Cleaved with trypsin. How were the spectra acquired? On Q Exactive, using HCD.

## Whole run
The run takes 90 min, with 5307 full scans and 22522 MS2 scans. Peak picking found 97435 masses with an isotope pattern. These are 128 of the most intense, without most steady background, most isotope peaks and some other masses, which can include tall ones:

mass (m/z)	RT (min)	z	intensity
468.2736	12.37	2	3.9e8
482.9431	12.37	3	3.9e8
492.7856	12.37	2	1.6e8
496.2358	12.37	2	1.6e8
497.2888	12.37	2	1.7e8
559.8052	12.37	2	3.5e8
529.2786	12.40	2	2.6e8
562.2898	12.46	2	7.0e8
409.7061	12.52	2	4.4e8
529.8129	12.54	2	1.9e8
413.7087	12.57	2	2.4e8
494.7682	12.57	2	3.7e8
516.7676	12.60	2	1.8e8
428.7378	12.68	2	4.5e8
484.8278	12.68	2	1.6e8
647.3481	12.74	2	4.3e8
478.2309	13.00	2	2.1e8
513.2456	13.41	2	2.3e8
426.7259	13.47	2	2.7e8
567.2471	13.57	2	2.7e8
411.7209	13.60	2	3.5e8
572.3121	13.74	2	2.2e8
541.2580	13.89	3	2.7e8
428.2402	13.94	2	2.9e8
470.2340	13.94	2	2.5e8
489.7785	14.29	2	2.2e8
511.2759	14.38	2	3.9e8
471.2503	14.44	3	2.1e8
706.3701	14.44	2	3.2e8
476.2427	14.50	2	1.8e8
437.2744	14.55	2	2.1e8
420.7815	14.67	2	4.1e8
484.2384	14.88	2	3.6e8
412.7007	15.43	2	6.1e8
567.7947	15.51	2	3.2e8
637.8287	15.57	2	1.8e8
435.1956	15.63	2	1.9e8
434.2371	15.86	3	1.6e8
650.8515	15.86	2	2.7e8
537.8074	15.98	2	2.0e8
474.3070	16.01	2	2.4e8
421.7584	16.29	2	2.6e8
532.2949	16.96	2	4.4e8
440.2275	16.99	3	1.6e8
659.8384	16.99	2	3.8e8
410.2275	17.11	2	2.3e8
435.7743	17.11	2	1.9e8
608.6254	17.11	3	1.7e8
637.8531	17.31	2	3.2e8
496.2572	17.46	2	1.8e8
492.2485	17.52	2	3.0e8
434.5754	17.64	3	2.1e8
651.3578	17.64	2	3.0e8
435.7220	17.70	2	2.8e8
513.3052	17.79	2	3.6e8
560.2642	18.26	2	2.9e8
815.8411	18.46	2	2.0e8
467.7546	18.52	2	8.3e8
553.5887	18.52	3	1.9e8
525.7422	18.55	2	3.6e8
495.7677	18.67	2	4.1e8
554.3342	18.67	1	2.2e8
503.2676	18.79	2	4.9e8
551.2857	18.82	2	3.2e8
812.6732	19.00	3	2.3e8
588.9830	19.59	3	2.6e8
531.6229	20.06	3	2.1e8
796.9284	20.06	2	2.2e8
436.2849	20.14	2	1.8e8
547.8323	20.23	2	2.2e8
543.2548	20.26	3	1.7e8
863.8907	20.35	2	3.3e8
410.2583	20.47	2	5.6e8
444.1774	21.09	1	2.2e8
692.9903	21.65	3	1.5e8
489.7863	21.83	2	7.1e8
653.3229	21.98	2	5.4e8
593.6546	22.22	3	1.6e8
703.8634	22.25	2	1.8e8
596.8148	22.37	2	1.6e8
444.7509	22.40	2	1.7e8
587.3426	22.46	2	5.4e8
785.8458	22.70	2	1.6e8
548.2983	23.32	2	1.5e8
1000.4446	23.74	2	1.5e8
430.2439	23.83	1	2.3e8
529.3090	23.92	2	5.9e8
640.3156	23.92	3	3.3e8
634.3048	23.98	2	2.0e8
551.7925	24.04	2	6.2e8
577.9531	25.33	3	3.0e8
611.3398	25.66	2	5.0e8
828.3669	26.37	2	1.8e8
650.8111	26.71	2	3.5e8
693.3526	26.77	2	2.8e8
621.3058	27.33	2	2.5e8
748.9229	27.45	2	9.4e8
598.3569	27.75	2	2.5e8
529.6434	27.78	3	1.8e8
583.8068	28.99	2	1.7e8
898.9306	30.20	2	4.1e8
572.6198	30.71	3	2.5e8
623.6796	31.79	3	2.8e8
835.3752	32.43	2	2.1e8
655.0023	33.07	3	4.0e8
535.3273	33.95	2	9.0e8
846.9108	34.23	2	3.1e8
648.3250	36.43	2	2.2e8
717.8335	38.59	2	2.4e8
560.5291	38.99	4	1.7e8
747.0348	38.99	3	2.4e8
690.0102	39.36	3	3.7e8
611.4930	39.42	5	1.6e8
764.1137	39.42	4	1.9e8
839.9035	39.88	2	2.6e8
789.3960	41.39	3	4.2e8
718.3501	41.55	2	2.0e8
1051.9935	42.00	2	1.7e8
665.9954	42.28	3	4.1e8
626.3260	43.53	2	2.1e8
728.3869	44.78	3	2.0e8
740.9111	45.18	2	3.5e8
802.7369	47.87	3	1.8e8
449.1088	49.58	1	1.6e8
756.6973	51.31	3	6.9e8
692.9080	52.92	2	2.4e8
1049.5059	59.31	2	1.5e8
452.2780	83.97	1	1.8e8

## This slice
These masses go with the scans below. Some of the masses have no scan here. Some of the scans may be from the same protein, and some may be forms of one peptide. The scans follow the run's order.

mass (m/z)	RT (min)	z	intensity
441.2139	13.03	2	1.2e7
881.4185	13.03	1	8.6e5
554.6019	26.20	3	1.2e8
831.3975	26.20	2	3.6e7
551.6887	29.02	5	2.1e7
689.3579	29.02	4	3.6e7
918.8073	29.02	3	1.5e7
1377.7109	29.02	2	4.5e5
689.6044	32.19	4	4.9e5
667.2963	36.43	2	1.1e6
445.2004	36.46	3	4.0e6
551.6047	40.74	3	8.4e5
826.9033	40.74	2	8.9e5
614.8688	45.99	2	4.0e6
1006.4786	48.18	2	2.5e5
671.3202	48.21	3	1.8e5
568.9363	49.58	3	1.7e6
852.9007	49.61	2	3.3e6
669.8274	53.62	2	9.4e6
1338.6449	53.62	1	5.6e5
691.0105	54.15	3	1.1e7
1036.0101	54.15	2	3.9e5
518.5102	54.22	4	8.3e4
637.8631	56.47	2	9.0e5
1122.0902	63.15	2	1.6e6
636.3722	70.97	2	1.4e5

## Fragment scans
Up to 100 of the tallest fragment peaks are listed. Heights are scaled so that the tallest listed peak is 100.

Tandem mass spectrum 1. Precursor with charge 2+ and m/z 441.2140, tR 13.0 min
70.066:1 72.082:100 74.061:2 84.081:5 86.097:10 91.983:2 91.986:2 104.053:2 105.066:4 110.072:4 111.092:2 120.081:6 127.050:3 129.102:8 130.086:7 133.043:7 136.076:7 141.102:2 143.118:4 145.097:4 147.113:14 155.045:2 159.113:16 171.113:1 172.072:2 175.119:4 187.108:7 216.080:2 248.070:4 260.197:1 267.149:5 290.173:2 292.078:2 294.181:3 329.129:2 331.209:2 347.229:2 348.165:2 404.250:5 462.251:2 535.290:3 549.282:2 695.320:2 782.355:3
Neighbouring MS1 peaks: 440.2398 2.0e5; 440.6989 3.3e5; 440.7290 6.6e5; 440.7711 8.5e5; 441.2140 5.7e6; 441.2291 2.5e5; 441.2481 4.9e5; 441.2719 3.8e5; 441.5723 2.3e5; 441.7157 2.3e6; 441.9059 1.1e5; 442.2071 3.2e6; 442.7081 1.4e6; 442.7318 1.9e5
Interpreted peaks: 147.113 y1+ +K, 260.197 y2+ +L, 347.229 y3+ +S, 404.250 y4+ +G, 535.290 y5+ +M, 695.320 y6+ +C[Carbamidomethyl], 348.165 y6++, 782.355 y7+ +S, 187.108 b2+ +VS, 129.102 y1-H2O+, 130.086 y1-NH3+, 329.129 b3-H2O+, 159.113 a2+, 248.070 int(SC[Carbamidomethyl]), 292.078 int(C[Carbamidomethyl]M), 72.082 V immonium, 84.081 K-NH3 immonium, 86.097 L/I immonium, 104.053 M immonium, 133.043 C(cam) immonium
Putative IDs:
#1 VSC[Carbamidomethyl]MGSLK [confident]

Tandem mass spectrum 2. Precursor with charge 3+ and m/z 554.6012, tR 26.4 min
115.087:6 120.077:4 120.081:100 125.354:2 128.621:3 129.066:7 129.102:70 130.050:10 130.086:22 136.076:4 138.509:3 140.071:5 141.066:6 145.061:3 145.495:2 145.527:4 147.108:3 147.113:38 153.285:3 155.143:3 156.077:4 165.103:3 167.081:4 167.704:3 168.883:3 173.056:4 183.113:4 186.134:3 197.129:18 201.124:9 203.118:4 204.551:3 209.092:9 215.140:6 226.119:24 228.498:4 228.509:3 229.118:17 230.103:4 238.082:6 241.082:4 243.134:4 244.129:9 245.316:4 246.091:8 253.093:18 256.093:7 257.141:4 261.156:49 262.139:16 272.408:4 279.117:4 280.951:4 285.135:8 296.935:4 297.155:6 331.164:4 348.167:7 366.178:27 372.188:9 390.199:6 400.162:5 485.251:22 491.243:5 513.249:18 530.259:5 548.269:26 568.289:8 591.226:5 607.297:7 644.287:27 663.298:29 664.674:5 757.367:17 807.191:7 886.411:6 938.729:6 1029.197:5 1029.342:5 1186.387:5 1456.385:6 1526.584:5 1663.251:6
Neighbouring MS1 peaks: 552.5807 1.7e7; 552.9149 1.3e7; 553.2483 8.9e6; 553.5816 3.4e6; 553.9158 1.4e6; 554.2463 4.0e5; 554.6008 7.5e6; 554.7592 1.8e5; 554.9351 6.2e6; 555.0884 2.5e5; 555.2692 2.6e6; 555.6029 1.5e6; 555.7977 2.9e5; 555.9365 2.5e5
Interpreted peaks: 147.113 y1+ +K, 261.156 y2+ +N, 390.199 y3+ +E, 491.243 y4+ +T, 548.269 y5+ +G, 663.298 y6+ +D, 229.118 b2+ +ID, 366.178 b3+ +H, 513.249 b4+ +F, 644.287 b5+ +M, 757.367 b6+ +L, 886.411 b7+ +E, 129.102 y1-H2O+, 130.086 y1-NH3+, 244.129 y2-NH3+, 372.188 y3-H2O+, 530.259 y5-H2O+, 348.167 b3-H2O+, 201.124 a2+, 485.251 a4+, 145.061 int(DG-CO), 173.056 int(DG), 215.140 int(LE-CO), 243.134 int(LE), 253.093 int(DH), 257.141 int(HF-CO), 279.117 int(FM), 285.135 int(HF), 400.162 int(DHF), 120.081 F immonium
Putative IDs:
#1 IDHFMLELDGTENK [confident]

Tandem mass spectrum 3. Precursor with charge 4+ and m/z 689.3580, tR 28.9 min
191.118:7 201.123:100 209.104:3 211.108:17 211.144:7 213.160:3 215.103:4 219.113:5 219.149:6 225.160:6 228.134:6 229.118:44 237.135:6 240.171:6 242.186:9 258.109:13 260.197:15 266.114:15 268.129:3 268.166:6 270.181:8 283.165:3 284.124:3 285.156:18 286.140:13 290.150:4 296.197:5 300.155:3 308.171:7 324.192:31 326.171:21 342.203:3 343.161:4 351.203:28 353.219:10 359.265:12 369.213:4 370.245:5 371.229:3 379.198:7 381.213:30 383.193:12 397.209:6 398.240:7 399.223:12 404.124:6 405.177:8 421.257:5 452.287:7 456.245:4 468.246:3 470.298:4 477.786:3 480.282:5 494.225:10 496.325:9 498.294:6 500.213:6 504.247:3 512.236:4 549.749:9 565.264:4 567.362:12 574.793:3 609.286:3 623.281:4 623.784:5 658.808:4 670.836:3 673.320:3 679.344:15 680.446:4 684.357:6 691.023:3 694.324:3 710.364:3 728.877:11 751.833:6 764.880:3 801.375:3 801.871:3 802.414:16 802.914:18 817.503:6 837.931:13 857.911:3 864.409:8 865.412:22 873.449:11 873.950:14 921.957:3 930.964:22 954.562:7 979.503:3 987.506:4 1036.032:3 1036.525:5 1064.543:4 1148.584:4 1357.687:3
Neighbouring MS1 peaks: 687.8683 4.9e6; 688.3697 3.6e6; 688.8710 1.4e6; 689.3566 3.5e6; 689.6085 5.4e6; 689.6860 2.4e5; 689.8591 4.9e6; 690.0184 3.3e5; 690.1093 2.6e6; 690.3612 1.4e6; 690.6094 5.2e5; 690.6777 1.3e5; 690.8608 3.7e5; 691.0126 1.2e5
Interpreted peaks: 260.197 y2+ +IK, 359.265 y3+ +V, 496.325 y4+ +H, 567.362 y5+ +A, 680.446 y6+ +I, 817.503 y7+ +H, 954.562 y8+ +H, 477.786 y8++, 1357.687 y11+ +C[Carbamidomethyl]QD, 679.344 y11++, 728.877 y12++ +V, 802.414 y13++ +F, 837.931 y14++ +A, 873.449 y15++ +A, 930.964 y16++ +D, 987.506 y17++ +I, 1036.032 y18++ +P, 691.023 y18+++, 1064.543 y19++ +G, 229.118 b2+ +EV, 342.203 b3+ +L, 399.223 b4+ +G, 498.294 b5+ +V, 684.357 b7+ +EG, 242.186 y2-H2O+, 670.836 y11-NH3++, 921.957 y16-H2O++, 211.108 b2-H2O+, 324.192 b3-H2O+, 381.213 b4-H2O+, 480.282 b5-H2O+, 201.123 a2+, 371.229 a4+, 470.298 a5+, 191.118 int(AF-CO), 209.104 int(AH), 211.144 int(PI), 213.160 int(VL), 219.113 int(AF), 237.135 int(HV), 258.109 int(DAA), 266.114 int(EGP-H2O), 268.129 int(GVE-H2O), 268.166 int(GPI), 270.181 int(VLG), 284.124 int(EGP), 286.140 int(GVE), 290.150 int(AAF), 300.155 int(IDA), 308.171 int(AHV), 326.171 int(PID), 343.161 int(GVEG), 383.193 int(VEGP), 397.209 int(EGPI), 404.124 int(C[Carbamidomethyl]QD), 405.177 int(DAAF), 421.257 int(IAHV), 468.246 int(PIDAA), 802.914 y13++ isotope, 873.950 y15++ isotope, 1036.525 y18++ isotope
Putative IDs:
#1 EVLGVEGPIDAAFVC[Carbamidomethyl]QDHHIAHVIK [confident]

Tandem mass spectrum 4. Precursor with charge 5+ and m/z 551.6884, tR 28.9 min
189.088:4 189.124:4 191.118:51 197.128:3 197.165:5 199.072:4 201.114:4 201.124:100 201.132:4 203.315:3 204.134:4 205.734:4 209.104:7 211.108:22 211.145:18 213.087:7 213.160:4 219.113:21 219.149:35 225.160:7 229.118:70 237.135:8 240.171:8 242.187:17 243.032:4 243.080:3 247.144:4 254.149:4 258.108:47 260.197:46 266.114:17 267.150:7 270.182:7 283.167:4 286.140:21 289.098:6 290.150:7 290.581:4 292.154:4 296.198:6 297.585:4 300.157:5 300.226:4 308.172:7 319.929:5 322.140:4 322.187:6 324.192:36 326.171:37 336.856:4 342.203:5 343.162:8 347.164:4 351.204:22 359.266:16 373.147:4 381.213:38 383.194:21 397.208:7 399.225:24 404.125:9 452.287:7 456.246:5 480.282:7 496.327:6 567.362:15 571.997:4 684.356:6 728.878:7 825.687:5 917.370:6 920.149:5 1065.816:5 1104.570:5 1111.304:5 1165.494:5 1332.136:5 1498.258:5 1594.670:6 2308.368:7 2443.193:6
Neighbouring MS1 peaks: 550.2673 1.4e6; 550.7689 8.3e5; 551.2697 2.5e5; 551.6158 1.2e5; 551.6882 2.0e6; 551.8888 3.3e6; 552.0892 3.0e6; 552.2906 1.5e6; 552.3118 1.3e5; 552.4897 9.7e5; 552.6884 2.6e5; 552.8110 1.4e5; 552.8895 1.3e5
The same neutral mass as scan 3, at another charge and at about the same time. Recurring here: that scan's b3+, b4+, b7+, y2+, y3+, y4+, y5+ and y12++.
Interpreted peaks: 260.197 y2+ +IK, 359.266 y3+ +V, 496.327 y4+ +H, 567.362 y5+ +A, 728.878 y12++, 229.118 b2+ +EV, 342.203 b3+ +L, 399.225 b4+ +G, 684.356 b7+ +VEG, 242.187 y2-H2O+, 211.108 b2-H2O+, 324.192 b3-H2O+, 381.213 b4-H2O+, 480.282 b5-H2O+, 201.124 a2+, 258.108 int(DAA), 270.182 int(VLG), 286.140 int(GVE), 290.150 int(AAF), 300.157 int(IDA), 308.172 int(AHV), 322.187 int(HIA), 326.171 int(PID), 343.162 int(GVEG), 383.194 int(VEGP), 397.208 int(EGPI), 404.125 int(C[Carbamidomethyl]QD)
Putative IDs:
#1 EVLGVEGPIDAAFVC[Carbamidomethyl]QDHHIAHVIK [fairly confident]

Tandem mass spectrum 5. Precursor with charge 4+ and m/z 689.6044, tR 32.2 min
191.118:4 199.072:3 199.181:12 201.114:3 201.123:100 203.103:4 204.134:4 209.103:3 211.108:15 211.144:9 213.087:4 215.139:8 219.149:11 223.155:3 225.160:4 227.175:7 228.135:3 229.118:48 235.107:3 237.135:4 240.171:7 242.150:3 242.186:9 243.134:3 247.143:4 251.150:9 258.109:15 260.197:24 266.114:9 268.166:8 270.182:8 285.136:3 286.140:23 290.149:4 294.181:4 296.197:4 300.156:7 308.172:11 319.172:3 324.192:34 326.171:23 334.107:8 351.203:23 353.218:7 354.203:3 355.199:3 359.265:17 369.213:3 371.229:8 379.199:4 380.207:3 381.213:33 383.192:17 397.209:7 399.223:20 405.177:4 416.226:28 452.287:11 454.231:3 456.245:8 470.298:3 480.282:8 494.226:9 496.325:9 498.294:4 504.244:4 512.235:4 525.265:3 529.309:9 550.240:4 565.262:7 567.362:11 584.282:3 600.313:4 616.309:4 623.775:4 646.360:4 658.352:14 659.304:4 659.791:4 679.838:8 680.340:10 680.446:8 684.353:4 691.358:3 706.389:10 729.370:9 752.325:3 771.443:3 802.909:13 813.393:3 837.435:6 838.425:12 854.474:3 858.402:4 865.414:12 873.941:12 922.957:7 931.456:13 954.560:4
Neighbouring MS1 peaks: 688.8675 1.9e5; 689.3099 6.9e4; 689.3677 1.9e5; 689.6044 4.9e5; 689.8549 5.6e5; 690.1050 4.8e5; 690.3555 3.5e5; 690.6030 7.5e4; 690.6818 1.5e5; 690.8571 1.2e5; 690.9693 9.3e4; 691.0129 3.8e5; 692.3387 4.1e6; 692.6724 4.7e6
Relative to scan 4, the neutral mass is about 0.98 Da heavier. Recurring here: scan 4's b2+, b4+, b7+, y2+, y3+, y4+ and y5+. Moved by the same mass, divided by the ion's charge: that scan's y12++ to 729.370.
Interpreted peaks: 260.197 y2+ +IK, 359.265 y3+ +V, 496.325 y4+ +H, 567.362 y5+ +A, 680.446 y6+ +I, 954.560 y8+ +HH, 679.838 y11++ +C[Carbamidomethyl]Q[Deamidated]D, 729.370 y12++ +V, 802.909 y13++ +F, 838.425 y14++ +A, 873.941 y15++ +A, 931.456 y16++ +D, 691.358 y18+++ +PI, 229.118 b2+ +EV, 399.223 b4+ +LG, 498.294 b5+ +V, 684.353 b7+ +EG, 242.186 y2-H2O+, 211.108 b2-H2O+, 324.192 b3-H2O+, 381.213 b4-H2O+, 480.282 b5-H2O+, 201.123 a2+, 371.229 a4+, 470.298 a5+, 209.103 int(AH), 211.144 int(PI), 219.149 int(FV-CO), 223.155 int(HI-CO), 237.135 int(HV), 247.143 int(FV), 251.150 int(HI), 258.109 int(DAA), 268.166 int(GPI), 270.182 int(VLG), 286.140 int(GVE), 290.149 int(AAF), 300.156 int(IDA), 308.172 int(AHV), 326.171 int(PID), 383.192 int(VEGP), 397.209 int(EGPI), 405.177 int(DAAF), 680.340 y11++ isotope
Putative IDs:
#1 EVLGVEGPIDAAFVC[Carbamidomethyl]Q[Deamidated]DHHIAHVIK [fairly confident]

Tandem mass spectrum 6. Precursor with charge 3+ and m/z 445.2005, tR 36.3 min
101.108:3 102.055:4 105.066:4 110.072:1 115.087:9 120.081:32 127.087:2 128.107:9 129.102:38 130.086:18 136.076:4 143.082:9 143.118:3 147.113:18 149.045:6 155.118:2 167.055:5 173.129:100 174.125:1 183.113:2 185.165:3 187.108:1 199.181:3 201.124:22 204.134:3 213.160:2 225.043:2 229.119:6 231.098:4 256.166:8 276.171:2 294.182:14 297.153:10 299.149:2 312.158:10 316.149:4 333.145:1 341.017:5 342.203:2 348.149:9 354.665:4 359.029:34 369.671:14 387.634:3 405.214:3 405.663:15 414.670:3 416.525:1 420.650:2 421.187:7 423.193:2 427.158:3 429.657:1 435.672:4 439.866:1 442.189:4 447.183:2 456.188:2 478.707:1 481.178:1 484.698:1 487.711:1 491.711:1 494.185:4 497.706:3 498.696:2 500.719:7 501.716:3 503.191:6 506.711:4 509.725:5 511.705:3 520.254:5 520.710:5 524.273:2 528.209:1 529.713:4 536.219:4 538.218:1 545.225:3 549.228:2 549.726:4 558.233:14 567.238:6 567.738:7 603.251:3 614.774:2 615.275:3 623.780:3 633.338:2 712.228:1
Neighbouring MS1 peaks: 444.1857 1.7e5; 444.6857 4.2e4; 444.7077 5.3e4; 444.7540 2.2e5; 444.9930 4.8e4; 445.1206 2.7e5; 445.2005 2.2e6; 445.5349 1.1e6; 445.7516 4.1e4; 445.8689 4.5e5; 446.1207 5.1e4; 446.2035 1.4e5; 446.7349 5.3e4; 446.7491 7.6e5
Interpreted peaks: 147.113 y1+ +K, 294.182 y2+ +F, 524.273 y4+ +TE, 509.725 y8++, 567.238 y9++ +D, 623.780 y10++ +I, 201.124 b2+ +SI, 316.149 b3+ +D, 129.102 y1-H2O+, 130.086 y1-NH3+, 276.171 y2-H2O+, 405.214 y3-H2O+, 387.634 y6-H2O++, 500.719 y8-H2O++, 558.233 y9-H2O++, 614.774 y10-H2O++, 183.113 b2-H2O+, 173.129 a2+, 229.119 int(ID), 231.098 int(TE), 342.203 int(IDL), 101.108 K immonium, 102.055 E immonium, 120.081 F immonium, 567.738 y9++ isotope, 615.275 y10-H2O++ isotope
Putative IDs:
#1 SIDLLDDTEFK with a calcium ion in place of two protons (+37.947 Da) (unlocalised) [fairly confident]

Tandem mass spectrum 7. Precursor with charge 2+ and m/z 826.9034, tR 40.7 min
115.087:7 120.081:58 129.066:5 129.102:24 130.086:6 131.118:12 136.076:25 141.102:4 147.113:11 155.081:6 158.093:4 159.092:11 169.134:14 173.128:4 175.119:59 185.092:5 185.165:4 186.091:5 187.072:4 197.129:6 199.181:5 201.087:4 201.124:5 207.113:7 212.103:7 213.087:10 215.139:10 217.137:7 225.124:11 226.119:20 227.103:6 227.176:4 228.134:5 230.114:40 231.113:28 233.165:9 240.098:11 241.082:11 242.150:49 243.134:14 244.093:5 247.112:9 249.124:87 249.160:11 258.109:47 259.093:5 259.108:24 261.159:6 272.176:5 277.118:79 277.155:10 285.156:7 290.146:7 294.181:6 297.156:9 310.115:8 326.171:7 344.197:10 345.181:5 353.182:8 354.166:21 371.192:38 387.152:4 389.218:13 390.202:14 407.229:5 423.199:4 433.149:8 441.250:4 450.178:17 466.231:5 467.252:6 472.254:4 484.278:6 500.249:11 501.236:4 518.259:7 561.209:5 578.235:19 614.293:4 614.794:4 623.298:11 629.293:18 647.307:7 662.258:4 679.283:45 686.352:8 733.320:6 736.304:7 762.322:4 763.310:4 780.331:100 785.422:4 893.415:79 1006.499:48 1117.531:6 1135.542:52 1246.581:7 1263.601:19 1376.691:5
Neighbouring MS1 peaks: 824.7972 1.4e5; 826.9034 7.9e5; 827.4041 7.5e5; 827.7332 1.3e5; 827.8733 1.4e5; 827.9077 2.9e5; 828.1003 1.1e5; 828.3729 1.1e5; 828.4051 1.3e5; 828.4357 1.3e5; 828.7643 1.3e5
Interpreted peaks: 175.119 y1+ +R, 290.146 y2+ +D, 450.178 y3+ +C[Carbamidomethyl], 578.235 y4+ +Q, 679.283 y5+ +T, 780.331 y6+ +T, 893.415 y7+ +L, 1006.499 y8+ +L, 1135.542 y9+ +E, 1263.601 y10+ +Q, 1376.691 y11+ +L, 277.118 b2+ +EF, 390.202 b3+ +L, 518.259 b4+ +Q, 647.307 b5+ +E, 158.093 y1-NH3+, 433.149 y3-NH3+, 561.209 y4-NH3+, 662.258 y5-NH3+, 762.322 y6-H2O+, 763.310 y6-NH3+, 1117.531 y9-H2O+, 1246.581 y10-NH3+, 623.298 y10-H2O++, 259.108 b2-H2O+, 500.249 b4-H2O+, 501.236 b4-NH3+, 629.293 b5-H2O+, 249.124 a2+, 197.129 int(LT-H2O), 199.181 int(LL-CO), 212.103 int(TQ-H2O), 215.139 int(LT), 225.124 int(EL-H2O), 227.176 int(LL), 230.114 int(TQ), 233.165 int(FL-CO), 240.098 int(QE-H2O), 242.150 int(LQ), 243.134 int(EL), 258.109 int(QE), 261.159 int(FL), 353.182 int(LQE-H2O), 371.192 int(LQE), 389.218 int(FLQ), 484.278 int(LQEL), 120.081 F immonium
Putative IDs:
#1 EFLQELLTTQC[Carbamidomethyl]DR [confident]

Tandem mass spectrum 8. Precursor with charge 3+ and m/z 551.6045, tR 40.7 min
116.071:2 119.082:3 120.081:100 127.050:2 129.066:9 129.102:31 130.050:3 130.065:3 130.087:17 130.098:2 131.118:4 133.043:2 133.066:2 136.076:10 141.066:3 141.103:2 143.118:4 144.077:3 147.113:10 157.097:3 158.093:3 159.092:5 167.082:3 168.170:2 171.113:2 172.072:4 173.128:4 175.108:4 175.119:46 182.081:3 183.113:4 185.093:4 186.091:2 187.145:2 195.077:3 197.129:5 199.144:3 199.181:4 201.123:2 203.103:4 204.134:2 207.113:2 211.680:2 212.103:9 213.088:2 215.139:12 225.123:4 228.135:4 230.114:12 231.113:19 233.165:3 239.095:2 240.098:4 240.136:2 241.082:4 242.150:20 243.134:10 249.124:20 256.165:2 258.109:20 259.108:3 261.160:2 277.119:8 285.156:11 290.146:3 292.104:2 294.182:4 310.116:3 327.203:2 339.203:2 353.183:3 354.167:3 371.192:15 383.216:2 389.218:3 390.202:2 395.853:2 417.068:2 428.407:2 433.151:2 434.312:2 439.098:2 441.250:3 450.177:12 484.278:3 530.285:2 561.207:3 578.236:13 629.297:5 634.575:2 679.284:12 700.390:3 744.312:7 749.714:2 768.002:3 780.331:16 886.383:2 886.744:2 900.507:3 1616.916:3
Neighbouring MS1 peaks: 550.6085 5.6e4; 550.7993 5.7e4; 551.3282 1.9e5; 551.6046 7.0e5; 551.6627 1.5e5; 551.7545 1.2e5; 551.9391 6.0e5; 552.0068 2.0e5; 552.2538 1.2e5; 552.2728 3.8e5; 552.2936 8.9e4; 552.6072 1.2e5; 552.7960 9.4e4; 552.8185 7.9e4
The same neutral mass as scan 7, at another charge and at about the same time. Shared peaks include that scan's b2+, b3+, y1+, y2+, y3+, y4+, y5+ and y6+.
Interpreted peaks: 175.119 y1+ +R, 290.146 y2+ +D, 450.177 y3+ +C[Carbamidomethyl], 578.236 y4+ +Q, 679.284 y5+ +T, 780.331 y6+ +T, 277.119 b2+ +EF, 390.202 b3+ +L, 158.093 y1-NH3+, 433.151 y3-NH3+, 561.207 y4-NH3+, 259.108 b2-H2O+, 629.297 b5-H2O+, 249.124 a2+, 353.183 int(LQE-H2O), 371.192 int(LQE), 389.218 int(FLQ), 484.278 int(LQEL), 120.081 F immonium, 133.043 C(cam) immonium
Putative IDs:
#1 EFLQELLTTQC[Carbamidomethyl]DR [confident]
Probable co-eluting peptide: INGIVGVVTVGLFAHR, charge 3, m/z 551.33; its peaks: 228.135 b2+, 285.156 b3+, 383.216 y3+, 530.285 y4+, 700.390 y6+, 900.507 y8+

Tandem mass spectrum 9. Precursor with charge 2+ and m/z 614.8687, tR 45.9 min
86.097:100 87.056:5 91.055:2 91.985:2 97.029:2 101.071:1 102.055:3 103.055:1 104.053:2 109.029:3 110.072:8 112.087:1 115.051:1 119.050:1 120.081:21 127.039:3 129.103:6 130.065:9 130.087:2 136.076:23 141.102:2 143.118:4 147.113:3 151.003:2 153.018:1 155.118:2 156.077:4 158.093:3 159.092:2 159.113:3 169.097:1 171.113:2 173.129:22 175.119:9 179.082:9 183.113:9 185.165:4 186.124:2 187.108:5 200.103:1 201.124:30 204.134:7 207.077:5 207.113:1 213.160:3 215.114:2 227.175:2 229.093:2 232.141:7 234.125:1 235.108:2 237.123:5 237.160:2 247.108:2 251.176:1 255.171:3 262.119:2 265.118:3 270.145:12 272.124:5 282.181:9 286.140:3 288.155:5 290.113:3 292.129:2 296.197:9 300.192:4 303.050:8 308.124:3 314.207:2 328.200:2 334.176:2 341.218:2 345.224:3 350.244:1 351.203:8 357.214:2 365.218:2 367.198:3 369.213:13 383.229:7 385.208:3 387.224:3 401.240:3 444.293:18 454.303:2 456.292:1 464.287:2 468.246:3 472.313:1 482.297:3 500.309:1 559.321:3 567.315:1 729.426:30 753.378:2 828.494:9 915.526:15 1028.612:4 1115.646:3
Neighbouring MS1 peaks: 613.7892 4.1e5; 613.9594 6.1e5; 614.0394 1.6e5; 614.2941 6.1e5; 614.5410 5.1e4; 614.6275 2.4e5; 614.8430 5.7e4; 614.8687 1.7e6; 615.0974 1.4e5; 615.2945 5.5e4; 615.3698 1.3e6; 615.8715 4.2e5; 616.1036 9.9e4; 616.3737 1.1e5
Interpreted peaks: 175.119 y1+ +R, 232.141 y2+ +G, 345.224 y3+ +L, 444.293 y4+ +V, 559.321 y5+ +D, 729.426 y7+ +LG, 365.218 y7++, 828.494 y8+ +V, 915.526 y9+ +S, 1028.612 y10+ +L, 1115.646 y11+ +S, 201.124 b2+ +IS, 314.207 b3+ +L, 401.240 b4+ +S, 500.309 b5+ +V, 158.093 y1-NH3+, 215.114 y2-NH3+, 328.200 y3-NH3+, 183.113 b2-H2O+, 296.197 b3-H2O+, 383.229 b4-H2O+, 482.297 b5-H2O+, 173.129 a2+, 472.313 a5+, 143.118 int(LG-CO), 159.113 int(SV-CO), 169.097 int(SV-H2O), 171.113 int(LG), 185.165 int(VL-CO), 187.108 int(SV), 213.160 int(VL), 270.145 int(SLS-H2O), 272.124 int(GDV), 282.181 int(LSV-H2O), 286.140 int(LGD), 288.155 int(SLS), 300.192 int(LSV), 357.214 int(SVLG), 385.208 int(VLGD), 387.224 int(SLSV), 86.097 L/I immonium, 112.087 R-NH3 immonium
Putative IDs:
#1 ISLSVLGDVLGR [confident]

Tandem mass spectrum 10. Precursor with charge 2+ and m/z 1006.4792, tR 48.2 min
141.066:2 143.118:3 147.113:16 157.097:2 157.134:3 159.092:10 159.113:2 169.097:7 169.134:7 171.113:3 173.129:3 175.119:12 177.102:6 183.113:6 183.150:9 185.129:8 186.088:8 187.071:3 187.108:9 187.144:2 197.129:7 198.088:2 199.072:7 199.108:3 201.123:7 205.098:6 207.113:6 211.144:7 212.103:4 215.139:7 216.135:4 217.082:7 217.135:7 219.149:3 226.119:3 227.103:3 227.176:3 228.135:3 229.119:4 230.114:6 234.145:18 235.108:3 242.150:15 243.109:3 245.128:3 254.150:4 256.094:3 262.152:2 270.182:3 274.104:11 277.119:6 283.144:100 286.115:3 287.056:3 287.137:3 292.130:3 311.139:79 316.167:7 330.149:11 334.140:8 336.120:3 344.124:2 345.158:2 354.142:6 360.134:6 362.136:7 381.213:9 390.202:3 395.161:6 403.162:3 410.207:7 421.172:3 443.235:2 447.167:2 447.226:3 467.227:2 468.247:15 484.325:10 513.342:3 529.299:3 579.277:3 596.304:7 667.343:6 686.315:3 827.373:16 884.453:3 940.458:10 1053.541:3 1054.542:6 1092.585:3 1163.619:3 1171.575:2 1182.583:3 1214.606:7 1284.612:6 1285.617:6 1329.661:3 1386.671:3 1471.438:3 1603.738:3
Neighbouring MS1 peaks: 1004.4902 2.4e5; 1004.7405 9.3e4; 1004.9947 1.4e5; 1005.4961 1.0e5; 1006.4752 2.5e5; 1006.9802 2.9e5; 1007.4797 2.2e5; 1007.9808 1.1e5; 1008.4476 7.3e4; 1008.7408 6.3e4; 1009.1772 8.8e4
Interpreted peaks: 147.113 y1+ +K, 234.145 y2+ +S, 381.213 y3+ +F, 468.247 y4+ +S, 596.304 y5+ +Q, 667.343 y6+ +A, 827.373 y7+ +C[Carbamidomethyl], 940.458 y8+ +L, 1053.541 y9+ +L, 1182.583 y10+ +E, 1329.661 y11+ +F, 1386.671 y12+ +G, 311.139 b2+ +YF, 410.207 b3+ +V, 216.135 y2-H2O+, 579.277 y5-NH3+, 283.144 a2+, 159.113 int(VS-CO), 169.097 int(VS-H2O), 177.102 int(GF-CO), 187.071 int(EG), 187.108 int(VS), 199.072 int(SE-H2O), 205.098 int(GF), 207.113 int(SF-CO), 217.082 int(SE), 227.176 int(LL), 235.108 int(SF), 256.094 int(SEG-H2O), 274.104 int(SEG), 277.119 int(FE), 287.137 int(AQS), 334.140 int(EGF), 345.158 int(LC[Carbamidomethyl]A), 360.134 int(C[Carbamidomethyl]AQ), 390.202 int(FEL), 421.172 int(SEGF), 447.167 int(C[Carbamidomethyl]AQS), 447.226 int(GFEL)
Putative IDs:
#1 YFVSEGFELLC[Carbamidomethyl]AQSFSK [confident]

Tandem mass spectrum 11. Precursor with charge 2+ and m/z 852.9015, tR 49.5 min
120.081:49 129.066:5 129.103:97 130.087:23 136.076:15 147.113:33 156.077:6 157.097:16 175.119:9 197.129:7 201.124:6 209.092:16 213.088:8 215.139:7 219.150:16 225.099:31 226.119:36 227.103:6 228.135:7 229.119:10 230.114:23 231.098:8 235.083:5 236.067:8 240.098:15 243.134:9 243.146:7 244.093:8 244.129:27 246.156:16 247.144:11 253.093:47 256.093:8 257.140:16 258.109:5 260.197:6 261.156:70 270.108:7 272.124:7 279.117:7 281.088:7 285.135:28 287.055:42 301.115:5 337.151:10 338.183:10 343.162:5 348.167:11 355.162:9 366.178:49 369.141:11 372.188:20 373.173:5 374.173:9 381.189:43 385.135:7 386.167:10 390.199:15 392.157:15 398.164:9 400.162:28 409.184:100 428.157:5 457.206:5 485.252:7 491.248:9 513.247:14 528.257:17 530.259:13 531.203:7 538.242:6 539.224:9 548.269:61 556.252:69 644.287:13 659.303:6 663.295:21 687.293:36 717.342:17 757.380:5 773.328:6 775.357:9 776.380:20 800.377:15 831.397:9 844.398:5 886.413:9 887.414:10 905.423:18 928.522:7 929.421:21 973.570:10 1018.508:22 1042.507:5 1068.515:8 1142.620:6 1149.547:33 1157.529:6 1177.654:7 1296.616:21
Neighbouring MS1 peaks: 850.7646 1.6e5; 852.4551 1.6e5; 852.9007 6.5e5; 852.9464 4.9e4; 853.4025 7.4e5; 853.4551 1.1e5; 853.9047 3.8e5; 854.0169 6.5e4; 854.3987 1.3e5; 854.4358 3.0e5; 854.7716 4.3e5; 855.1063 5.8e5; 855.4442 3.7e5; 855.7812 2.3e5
Relative to scan 2, this peptide measures about 43.01 Da heavier. Shared peaks include that scan's y1+, y2+, y3+, y4+, y5+ and y6+. Moved by the same mass: scan 2's b2+ to 272.124, b3+ to 409.184, b4+ to 556.252, b5+ to 687.293, b6+ to 800.377.
Interpreted peaks: 147.113 y1+ +K, 261.156 y2+ +N, 390.199 y3+ +E, 491.248 y4+ +T, 548.269 y5+ +G, 663.295 y6+ +D, 776.380 y7+ +L, 905.423 y8+ +E, 1018.508 y9+ +L, 1149.547 y10+ +M, 1296.616 y11+ +F, 717.342 y12++ +H, 157.097 b1+ +[Carbamyl]-I, 272.124 b2+ +D, 409.184 b3+ +H, 556.252 b4+ +F, 687.293 b5+ +M, 800.377 b6+ +L, 929.421 b7+ +E, 1042.507 b8+ +L, 1157.529 b9+ +D, 130.087 y1-NH3+, 243.146 y2-H2O+, 372.188 y3-H2O+, 373.173 y3-NH3+, 530.259 y5-H2O+, 887.414 y8-H2O+, 538.242 b4-H2O+, 129.103 a1+, 244.129 a2+, 381.189 a3+, 528.257 a4+, 201.124 int(LD-CO), 213.088 int(TE-H2O), 215.139 int(LE-CO), 225.099 int(DH-CO), 229.119 int(LD), 231.098 int(TE), 243.134 int(LE), 244.093 int(EN), 253.093 int(DH), 257.140 int(HF-CO), 279.117 int(FM), 285.135 int(HF), 374.173 int(MLE), 400.162 int(DHF), 531.203 int(DHFM), 120.081 F immonium
Putative IDs:
#1 [Carbamyl]-IDHFMLELDGTENK [fairly confident]

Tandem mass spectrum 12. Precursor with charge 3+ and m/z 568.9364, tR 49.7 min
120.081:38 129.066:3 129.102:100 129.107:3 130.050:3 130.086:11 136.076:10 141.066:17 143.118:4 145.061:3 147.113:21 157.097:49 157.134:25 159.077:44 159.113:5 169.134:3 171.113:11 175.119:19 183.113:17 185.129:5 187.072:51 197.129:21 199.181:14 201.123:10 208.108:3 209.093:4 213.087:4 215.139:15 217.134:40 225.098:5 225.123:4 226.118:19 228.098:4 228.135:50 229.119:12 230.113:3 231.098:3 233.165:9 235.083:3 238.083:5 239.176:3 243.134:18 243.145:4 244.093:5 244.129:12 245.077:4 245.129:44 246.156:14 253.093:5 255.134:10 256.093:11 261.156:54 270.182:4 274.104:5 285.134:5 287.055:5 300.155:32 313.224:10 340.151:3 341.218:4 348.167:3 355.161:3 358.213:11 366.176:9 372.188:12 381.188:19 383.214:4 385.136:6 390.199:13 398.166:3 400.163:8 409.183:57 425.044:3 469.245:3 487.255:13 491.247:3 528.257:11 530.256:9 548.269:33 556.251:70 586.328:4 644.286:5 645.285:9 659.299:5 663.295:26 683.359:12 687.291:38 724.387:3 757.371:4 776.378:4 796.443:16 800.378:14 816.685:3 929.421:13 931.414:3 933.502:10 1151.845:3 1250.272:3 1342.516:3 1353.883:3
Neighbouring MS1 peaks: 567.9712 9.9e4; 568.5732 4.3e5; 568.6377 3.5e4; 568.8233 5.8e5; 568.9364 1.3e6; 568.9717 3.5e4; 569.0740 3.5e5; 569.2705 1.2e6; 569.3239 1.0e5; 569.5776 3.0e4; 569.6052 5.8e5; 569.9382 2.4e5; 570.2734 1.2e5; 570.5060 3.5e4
Same neutral mass as scan 11, in a different charge state and at about the same time. Recurring here: that scan's b7+, y1+, y2+, y3+, y4+, y5+, y6+ and y7+.
Interpreted peaks: 147.113 y1+ +K, 261.156 y2+ +N, 390.199 y3+ +E, 491.247 y4+ +T, 548.269 y5+ +G, 663.295 y6+ +D, 776.378 y7+ +L, 157.097 b1+ +[Carbamyl]-I, 409.183 b3+ +DH, 556.251 b4+ +F, 687.291 b5+ +M, 800.378 b6+ +L, 929.421 b7+ +E, 130.086 y1-NH3+, 243.145 y2-H2O+, 372.188 y3-H2O+, 530.256 y5-H2O+, 645.285 y6-H2O+, 129.102 a1+, 244.129 a2+, 381.188 a3+, 528.257 a4+, 659.299 a5+, 141.066 int(GT-H2O), 159.077 int(GT), 201.123 int(LD-CO), 213.087 int(TE-H2O), 215.139 int(LE-CO), 225.098 int(DH-CO), 225.123 int(LE-H2O), 229.119 int(LD), 231.098 int(TE), 243.134 int(LE), 244.093 int(EN), 253.093 int(DH), 256.093 int(DGT-H2O), 274.104 int(DGT), 285.134 int(HF), 400.163 int(DHF), 487.255 int(MLEL), 120.081 F immonium
Putative IDs:
#1 [Carbamyl]-IDHFMLELDGTENK [fairly confident]

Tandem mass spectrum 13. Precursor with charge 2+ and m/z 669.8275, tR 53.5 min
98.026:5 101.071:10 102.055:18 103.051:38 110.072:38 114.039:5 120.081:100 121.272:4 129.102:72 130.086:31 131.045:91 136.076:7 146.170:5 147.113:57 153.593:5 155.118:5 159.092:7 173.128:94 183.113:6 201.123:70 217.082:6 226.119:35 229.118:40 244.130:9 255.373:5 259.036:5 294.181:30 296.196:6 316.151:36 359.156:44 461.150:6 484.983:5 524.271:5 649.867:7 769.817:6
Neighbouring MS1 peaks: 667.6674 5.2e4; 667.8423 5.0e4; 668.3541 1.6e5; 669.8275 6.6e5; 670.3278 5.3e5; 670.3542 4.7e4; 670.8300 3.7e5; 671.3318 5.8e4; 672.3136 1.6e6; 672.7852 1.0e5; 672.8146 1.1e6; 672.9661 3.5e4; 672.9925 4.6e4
Against scan 6, this peptide measures about 5.06 Da heavier. The peaks in common include that scan's y1+, y2+ and y4+.
Interpreted peaks: 147.113 y1+ +K, 294.181 y2+ +F, 524.271 y4+ +TE, 131.045 b1+ +[Carbamyl]-S, 244.130 b2+ +I, 359.156 b3+ +D, 129.102 y1-H2O+, 130.086 y1-NH3+, 226.119 b2-H2O+, 103.051 a1+, 201.123 int(ID-CO), 217.082 int(DT), 229.118 int(ID), 461.150 int(DDTE), 102.055 E immonium, 120.081 F immonium
Putative IDs:
#1 [Carbamyl]-SIDLLDDTEFK [fairly confident]

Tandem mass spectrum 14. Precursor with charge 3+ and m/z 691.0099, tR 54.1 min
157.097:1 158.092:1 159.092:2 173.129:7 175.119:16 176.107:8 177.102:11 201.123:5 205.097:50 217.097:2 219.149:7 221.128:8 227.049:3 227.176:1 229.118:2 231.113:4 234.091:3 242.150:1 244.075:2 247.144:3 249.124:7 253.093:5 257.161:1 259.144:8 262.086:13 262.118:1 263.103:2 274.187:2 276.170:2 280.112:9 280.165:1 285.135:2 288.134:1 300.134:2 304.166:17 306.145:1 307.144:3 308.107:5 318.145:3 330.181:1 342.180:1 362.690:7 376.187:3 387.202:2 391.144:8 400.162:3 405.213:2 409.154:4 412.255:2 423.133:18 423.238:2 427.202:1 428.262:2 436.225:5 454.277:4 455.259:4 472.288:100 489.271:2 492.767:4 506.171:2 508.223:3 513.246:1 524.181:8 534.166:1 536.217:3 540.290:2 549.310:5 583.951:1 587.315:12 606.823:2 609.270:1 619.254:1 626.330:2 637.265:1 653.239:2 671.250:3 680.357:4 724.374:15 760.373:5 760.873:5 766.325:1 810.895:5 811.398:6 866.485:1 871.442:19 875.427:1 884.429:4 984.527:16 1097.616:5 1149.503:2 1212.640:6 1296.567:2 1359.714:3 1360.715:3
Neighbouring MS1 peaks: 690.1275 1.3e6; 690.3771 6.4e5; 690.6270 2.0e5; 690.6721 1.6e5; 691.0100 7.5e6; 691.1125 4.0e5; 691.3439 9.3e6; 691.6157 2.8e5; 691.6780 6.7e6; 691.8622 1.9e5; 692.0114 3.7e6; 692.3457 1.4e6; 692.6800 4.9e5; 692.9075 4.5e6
Interpreted peaks: 175.119 y1+ +R, 274.187 y2+ +V, 472.288 y4+ +PT, 587.315 y5+ +D, 724.374 y6+ +H, 362.690 y6++, 871.442 y7+ +F, 436.225 y7++, 984.527 y8+ +L, 492.767 y8++, 1097.616 y9+ +I, 549.310 y9++, 1212.640 y10+ +D, 606.823 y10++, 1359.714 y11+ +F, 680.357 y11++, 760.373 y12++ +C[Carbamidomethyl], 810.895 y13++ +T, 884.429 y14++ +F, 205.097 b2+ +FG, 304.166 b3+ +V, 158.092 y1-NH3+, 257.161 y2-NH3+, 454.277 y4-H2O+, 455.259 y4-NH3+, 875.427 y14-H2O++, 177.102 a2+, 276.170 a3+, 157.097 int(GV), 173.129 int(TV-CO), 201.123 int(TV), 219.149 int(VF-CO), 221.128 int(FT-CO), 227.176 int(IL), 229.118 int(DI), 231.113 int(FT-H2O), 234.091 int(TC[Carbamidomethyl]-CO), 244.075 int(TC[Carbamidomethyl]-H2O), 247.144 int(VF), 249.124 int(FT), 253.093 int(HD), 262.086 int(TC[Carbamidomethyl]), 263.103 int(FD), 280.112 int(C[Carbamidomethyl]F-CO), 285.135 int(FH), 308.107 int(C[Carbamidomethyl]F), 376.187 int(FDI), 391.144 int(FTC[Carbamidomethyl]-H2O), 400.162 int(FHD), 405.213 int(GVFT), 409.154 int(FTC[Carbamidomethyl]), 423.133 int(C[Carbamidomethyl]FD), 489.271 int(FDIL), 508.223 int(VFTC[Carbamidomethyl]), 513.246 int(LFHD), 524.181 int(TC[Carbamidomethyl]FD), 536.217 int(C[Carbamidomethyl]FDI), 760.873 y12++ isotope, 811.398 y13++ isotope, 1360.715 y11+ isotope
Putative IDs:
#1 FGVFTC[Carbamidomethyl]FDILFHDPTVR [confident]

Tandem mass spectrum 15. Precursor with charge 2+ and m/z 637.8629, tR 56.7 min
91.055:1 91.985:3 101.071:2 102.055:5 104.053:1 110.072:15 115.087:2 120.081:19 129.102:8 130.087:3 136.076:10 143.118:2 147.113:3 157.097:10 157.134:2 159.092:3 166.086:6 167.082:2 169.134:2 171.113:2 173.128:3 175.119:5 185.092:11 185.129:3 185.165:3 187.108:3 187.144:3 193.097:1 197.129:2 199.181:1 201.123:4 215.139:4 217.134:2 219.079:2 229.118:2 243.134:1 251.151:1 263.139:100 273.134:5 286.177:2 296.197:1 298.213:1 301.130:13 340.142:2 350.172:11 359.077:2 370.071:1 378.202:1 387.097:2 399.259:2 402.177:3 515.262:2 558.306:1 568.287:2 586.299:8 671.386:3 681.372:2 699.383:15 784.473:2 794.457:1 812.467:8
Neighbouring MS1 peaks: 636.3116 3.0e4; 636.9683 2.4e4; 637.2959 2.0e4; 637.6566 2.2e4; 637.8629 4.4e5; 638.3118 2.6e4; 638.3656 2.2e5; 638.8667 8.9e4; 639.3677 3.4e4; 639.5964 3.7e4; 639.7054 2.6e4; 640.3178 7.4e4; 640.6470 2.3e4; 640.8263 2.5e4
Interpreted peaks: 166.086 y1+ +F, 263.139 y2+ +P, 350.172 y3+ +S, 301.130 b2+ +HY, 402.177 b3+ +T, 515.262 b4+ +L, 586.299 b5+ +A, 699.383 b6+ +L, 812.467 b7+ +L, 568.287 b5-H2O+, 681.372 b6-H2O+, 794.457 b7-H2O+, 273.134 a2+, 558.306 a5+, 671.386 a6+, 784.473 a7+, 157.097 int(SP-CO), 157.134 int(LA-CO), 167.082 int(SP-H2O), 173.128 int(LS-CO), 185.092 int(SP), 185.129 int(LA), 187.144 int(TL-CO), 197.129 int(TL-H2O), 201.123 int(LS), 215.139 int(TL), 286.177 int(TLA), 298.213 int(LAL), 378.202 int(YTL), 399.259 int(TLAL), 110.072 H immonium, 120.081 F immonium, 136.076 Y immonium
Putative IDs:
#1 HYTLALLLSPF [confident]

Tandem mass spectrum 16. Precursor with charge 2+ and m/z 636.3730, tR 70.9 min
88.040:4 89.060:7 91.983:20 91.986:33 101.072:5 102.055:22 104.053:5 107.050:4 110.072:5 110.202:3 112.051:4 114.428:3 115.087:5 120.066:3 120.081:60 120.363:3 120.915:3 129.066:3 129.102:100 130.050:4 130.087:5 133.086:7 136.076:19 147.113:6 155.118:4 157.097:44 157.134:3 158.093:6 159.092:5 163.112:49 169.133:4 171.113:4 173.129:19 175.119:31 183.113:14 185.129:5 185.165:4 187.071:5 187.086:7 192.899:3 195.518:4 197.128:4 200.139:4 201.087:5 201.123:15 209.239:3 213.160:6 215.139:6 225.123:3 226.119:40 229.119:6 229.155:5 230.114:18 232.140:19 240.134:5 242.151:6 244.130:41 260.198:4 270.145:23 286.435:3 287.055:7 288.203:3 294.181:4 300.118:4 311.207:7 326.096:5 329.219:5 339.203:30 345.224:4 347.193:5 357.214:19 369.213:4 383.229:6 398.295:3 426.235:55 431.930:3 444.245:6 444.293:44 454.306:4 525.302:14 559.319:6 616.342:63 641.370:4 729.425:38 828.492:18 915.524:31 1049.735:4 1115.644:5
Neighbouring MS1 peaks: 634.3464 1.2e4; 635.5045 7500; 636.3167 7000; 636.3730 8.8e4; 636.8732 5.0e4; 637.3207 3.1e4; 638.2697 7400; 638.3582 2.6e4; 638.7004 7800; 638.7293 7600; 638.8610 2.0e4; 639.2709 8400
Relative to scan 9, this peptide measures about 43.01 Da heavier. The peaks in common include that scan's y2+, y3+, y4+, y5+, y7+, y8+, y9+ and y11+. Moved by the same mass: scan 9's b2+ to 244.130, b3+ to 357.214, b4+ to 444.245.
Interpreted peaks: 175.119 y1+ +R, 232.140 y2+ +G, 345.224 y3+ +L, 444.293 y4+ +V, 559.319 y5+ +D, 616.342 y6+ +G, 729.425 y7+ +L, 828.492 y8+ +V, 915.524 y9+ +S, 1115.644 y11+ +SL, 157.097 b1+ +[Carbamyl]-I, 244.130 b2+ +S, 357.214 b3+ +L, 444.245 b4+ +S, 158.093 y1-NH3+, 226.119 b2-H2O+, 339.203 b3-H2O+, 426.235 b4-H2O+, 525.302 b5-H2O+, 129.102 a1+, 329.219 a3+, 171.113 int(LG), 173.129 int(SL-CO), 183.113 int(SL-H2O), 185.165 int(VL-CO), 201.123 int(SL), 213.160 int(VL), 88.040 D immonium
Putative IDs:
#1 [Carbamyl]-ISLSVLGDVLGR [fairly confident]

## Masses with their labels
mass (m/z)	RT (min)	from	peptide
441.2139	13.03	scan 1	VSC[Carbamidomethyl]MGSLK
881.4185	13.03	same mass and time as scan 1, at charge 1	VSC[Carbamidomethyl]MGSLK
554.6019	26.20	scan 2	IDHFMLELDGTENK
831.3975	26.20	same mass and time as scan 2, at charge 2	IDHFMLELDGTENK
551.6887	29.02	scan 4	EVLGVEGPIDAAFVC[Carbamidomethyl]QDHHIAHVIK
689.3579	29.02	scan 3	EVLGVEGPIDAAFVC[Carbamidomethyl]QDHHIAHVIK
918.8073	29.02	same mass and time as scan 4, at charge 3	EVLGVEGPIDAAFVC[Carbamidomethyl]QDHHIAHVIK
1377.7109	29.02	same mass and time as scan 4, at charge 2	EVLGVEGPIDAAFVC[Carbamidomethyl]QDHHIAHVIK
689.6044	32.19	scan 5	EVLGVEGPIDAAFVC[Carbamidomethyl]Q[Deamidated]DHHIAHVIK
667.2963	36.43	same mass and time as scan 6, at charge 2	SIDLLDDTEFK + a calcium ion in place of two protons (+37.947 Da) (site open)
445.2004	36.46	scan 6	SIDLLDDTEFK with a calcium ion in place of two protons (+37.947 Da); the site is not settled
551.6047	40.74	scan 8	EFLQELLTTQC[Carbamidomethyl]DR
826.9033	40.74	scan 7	EFLQELLTTQC[Carbamidomethyl]DR
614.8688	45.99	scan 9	ISLSVLGDVLGR
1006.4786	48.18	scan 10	YFVSEGFELLC[Carbamidomethyl]AQSFSK
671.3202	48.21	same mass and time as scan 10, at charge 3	YFVSEGFELLC[Carbamidomethyl]AQSFSK
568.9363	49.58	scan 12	[Carbamyl]-IDHFMLELDGTENK
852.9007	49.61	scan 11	[Carbamyl]-IDHFMLELDGTENK
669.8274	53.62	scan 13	[Carbamyl]-SIDLLDDTEFK
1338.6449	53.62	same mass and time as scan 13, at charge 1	[Carbamyl]-SIDLLDDTEFK
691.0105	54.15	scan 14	FGVFTC[Carbamidomethyl]FDILFHDPTVR
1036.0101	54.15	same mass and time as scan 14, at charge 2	FGVFTC[Carbamidomethyl]FDILFHDPTVR
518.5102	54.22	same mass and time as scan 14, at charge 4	FGVFTC[Carbamidomethyl]FDILFHDPTVR
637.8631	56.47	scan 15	HYTLALLLSPF
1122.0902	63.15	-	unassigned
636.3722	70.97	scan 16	[Carbamyl]-ISLSVLGDVLGR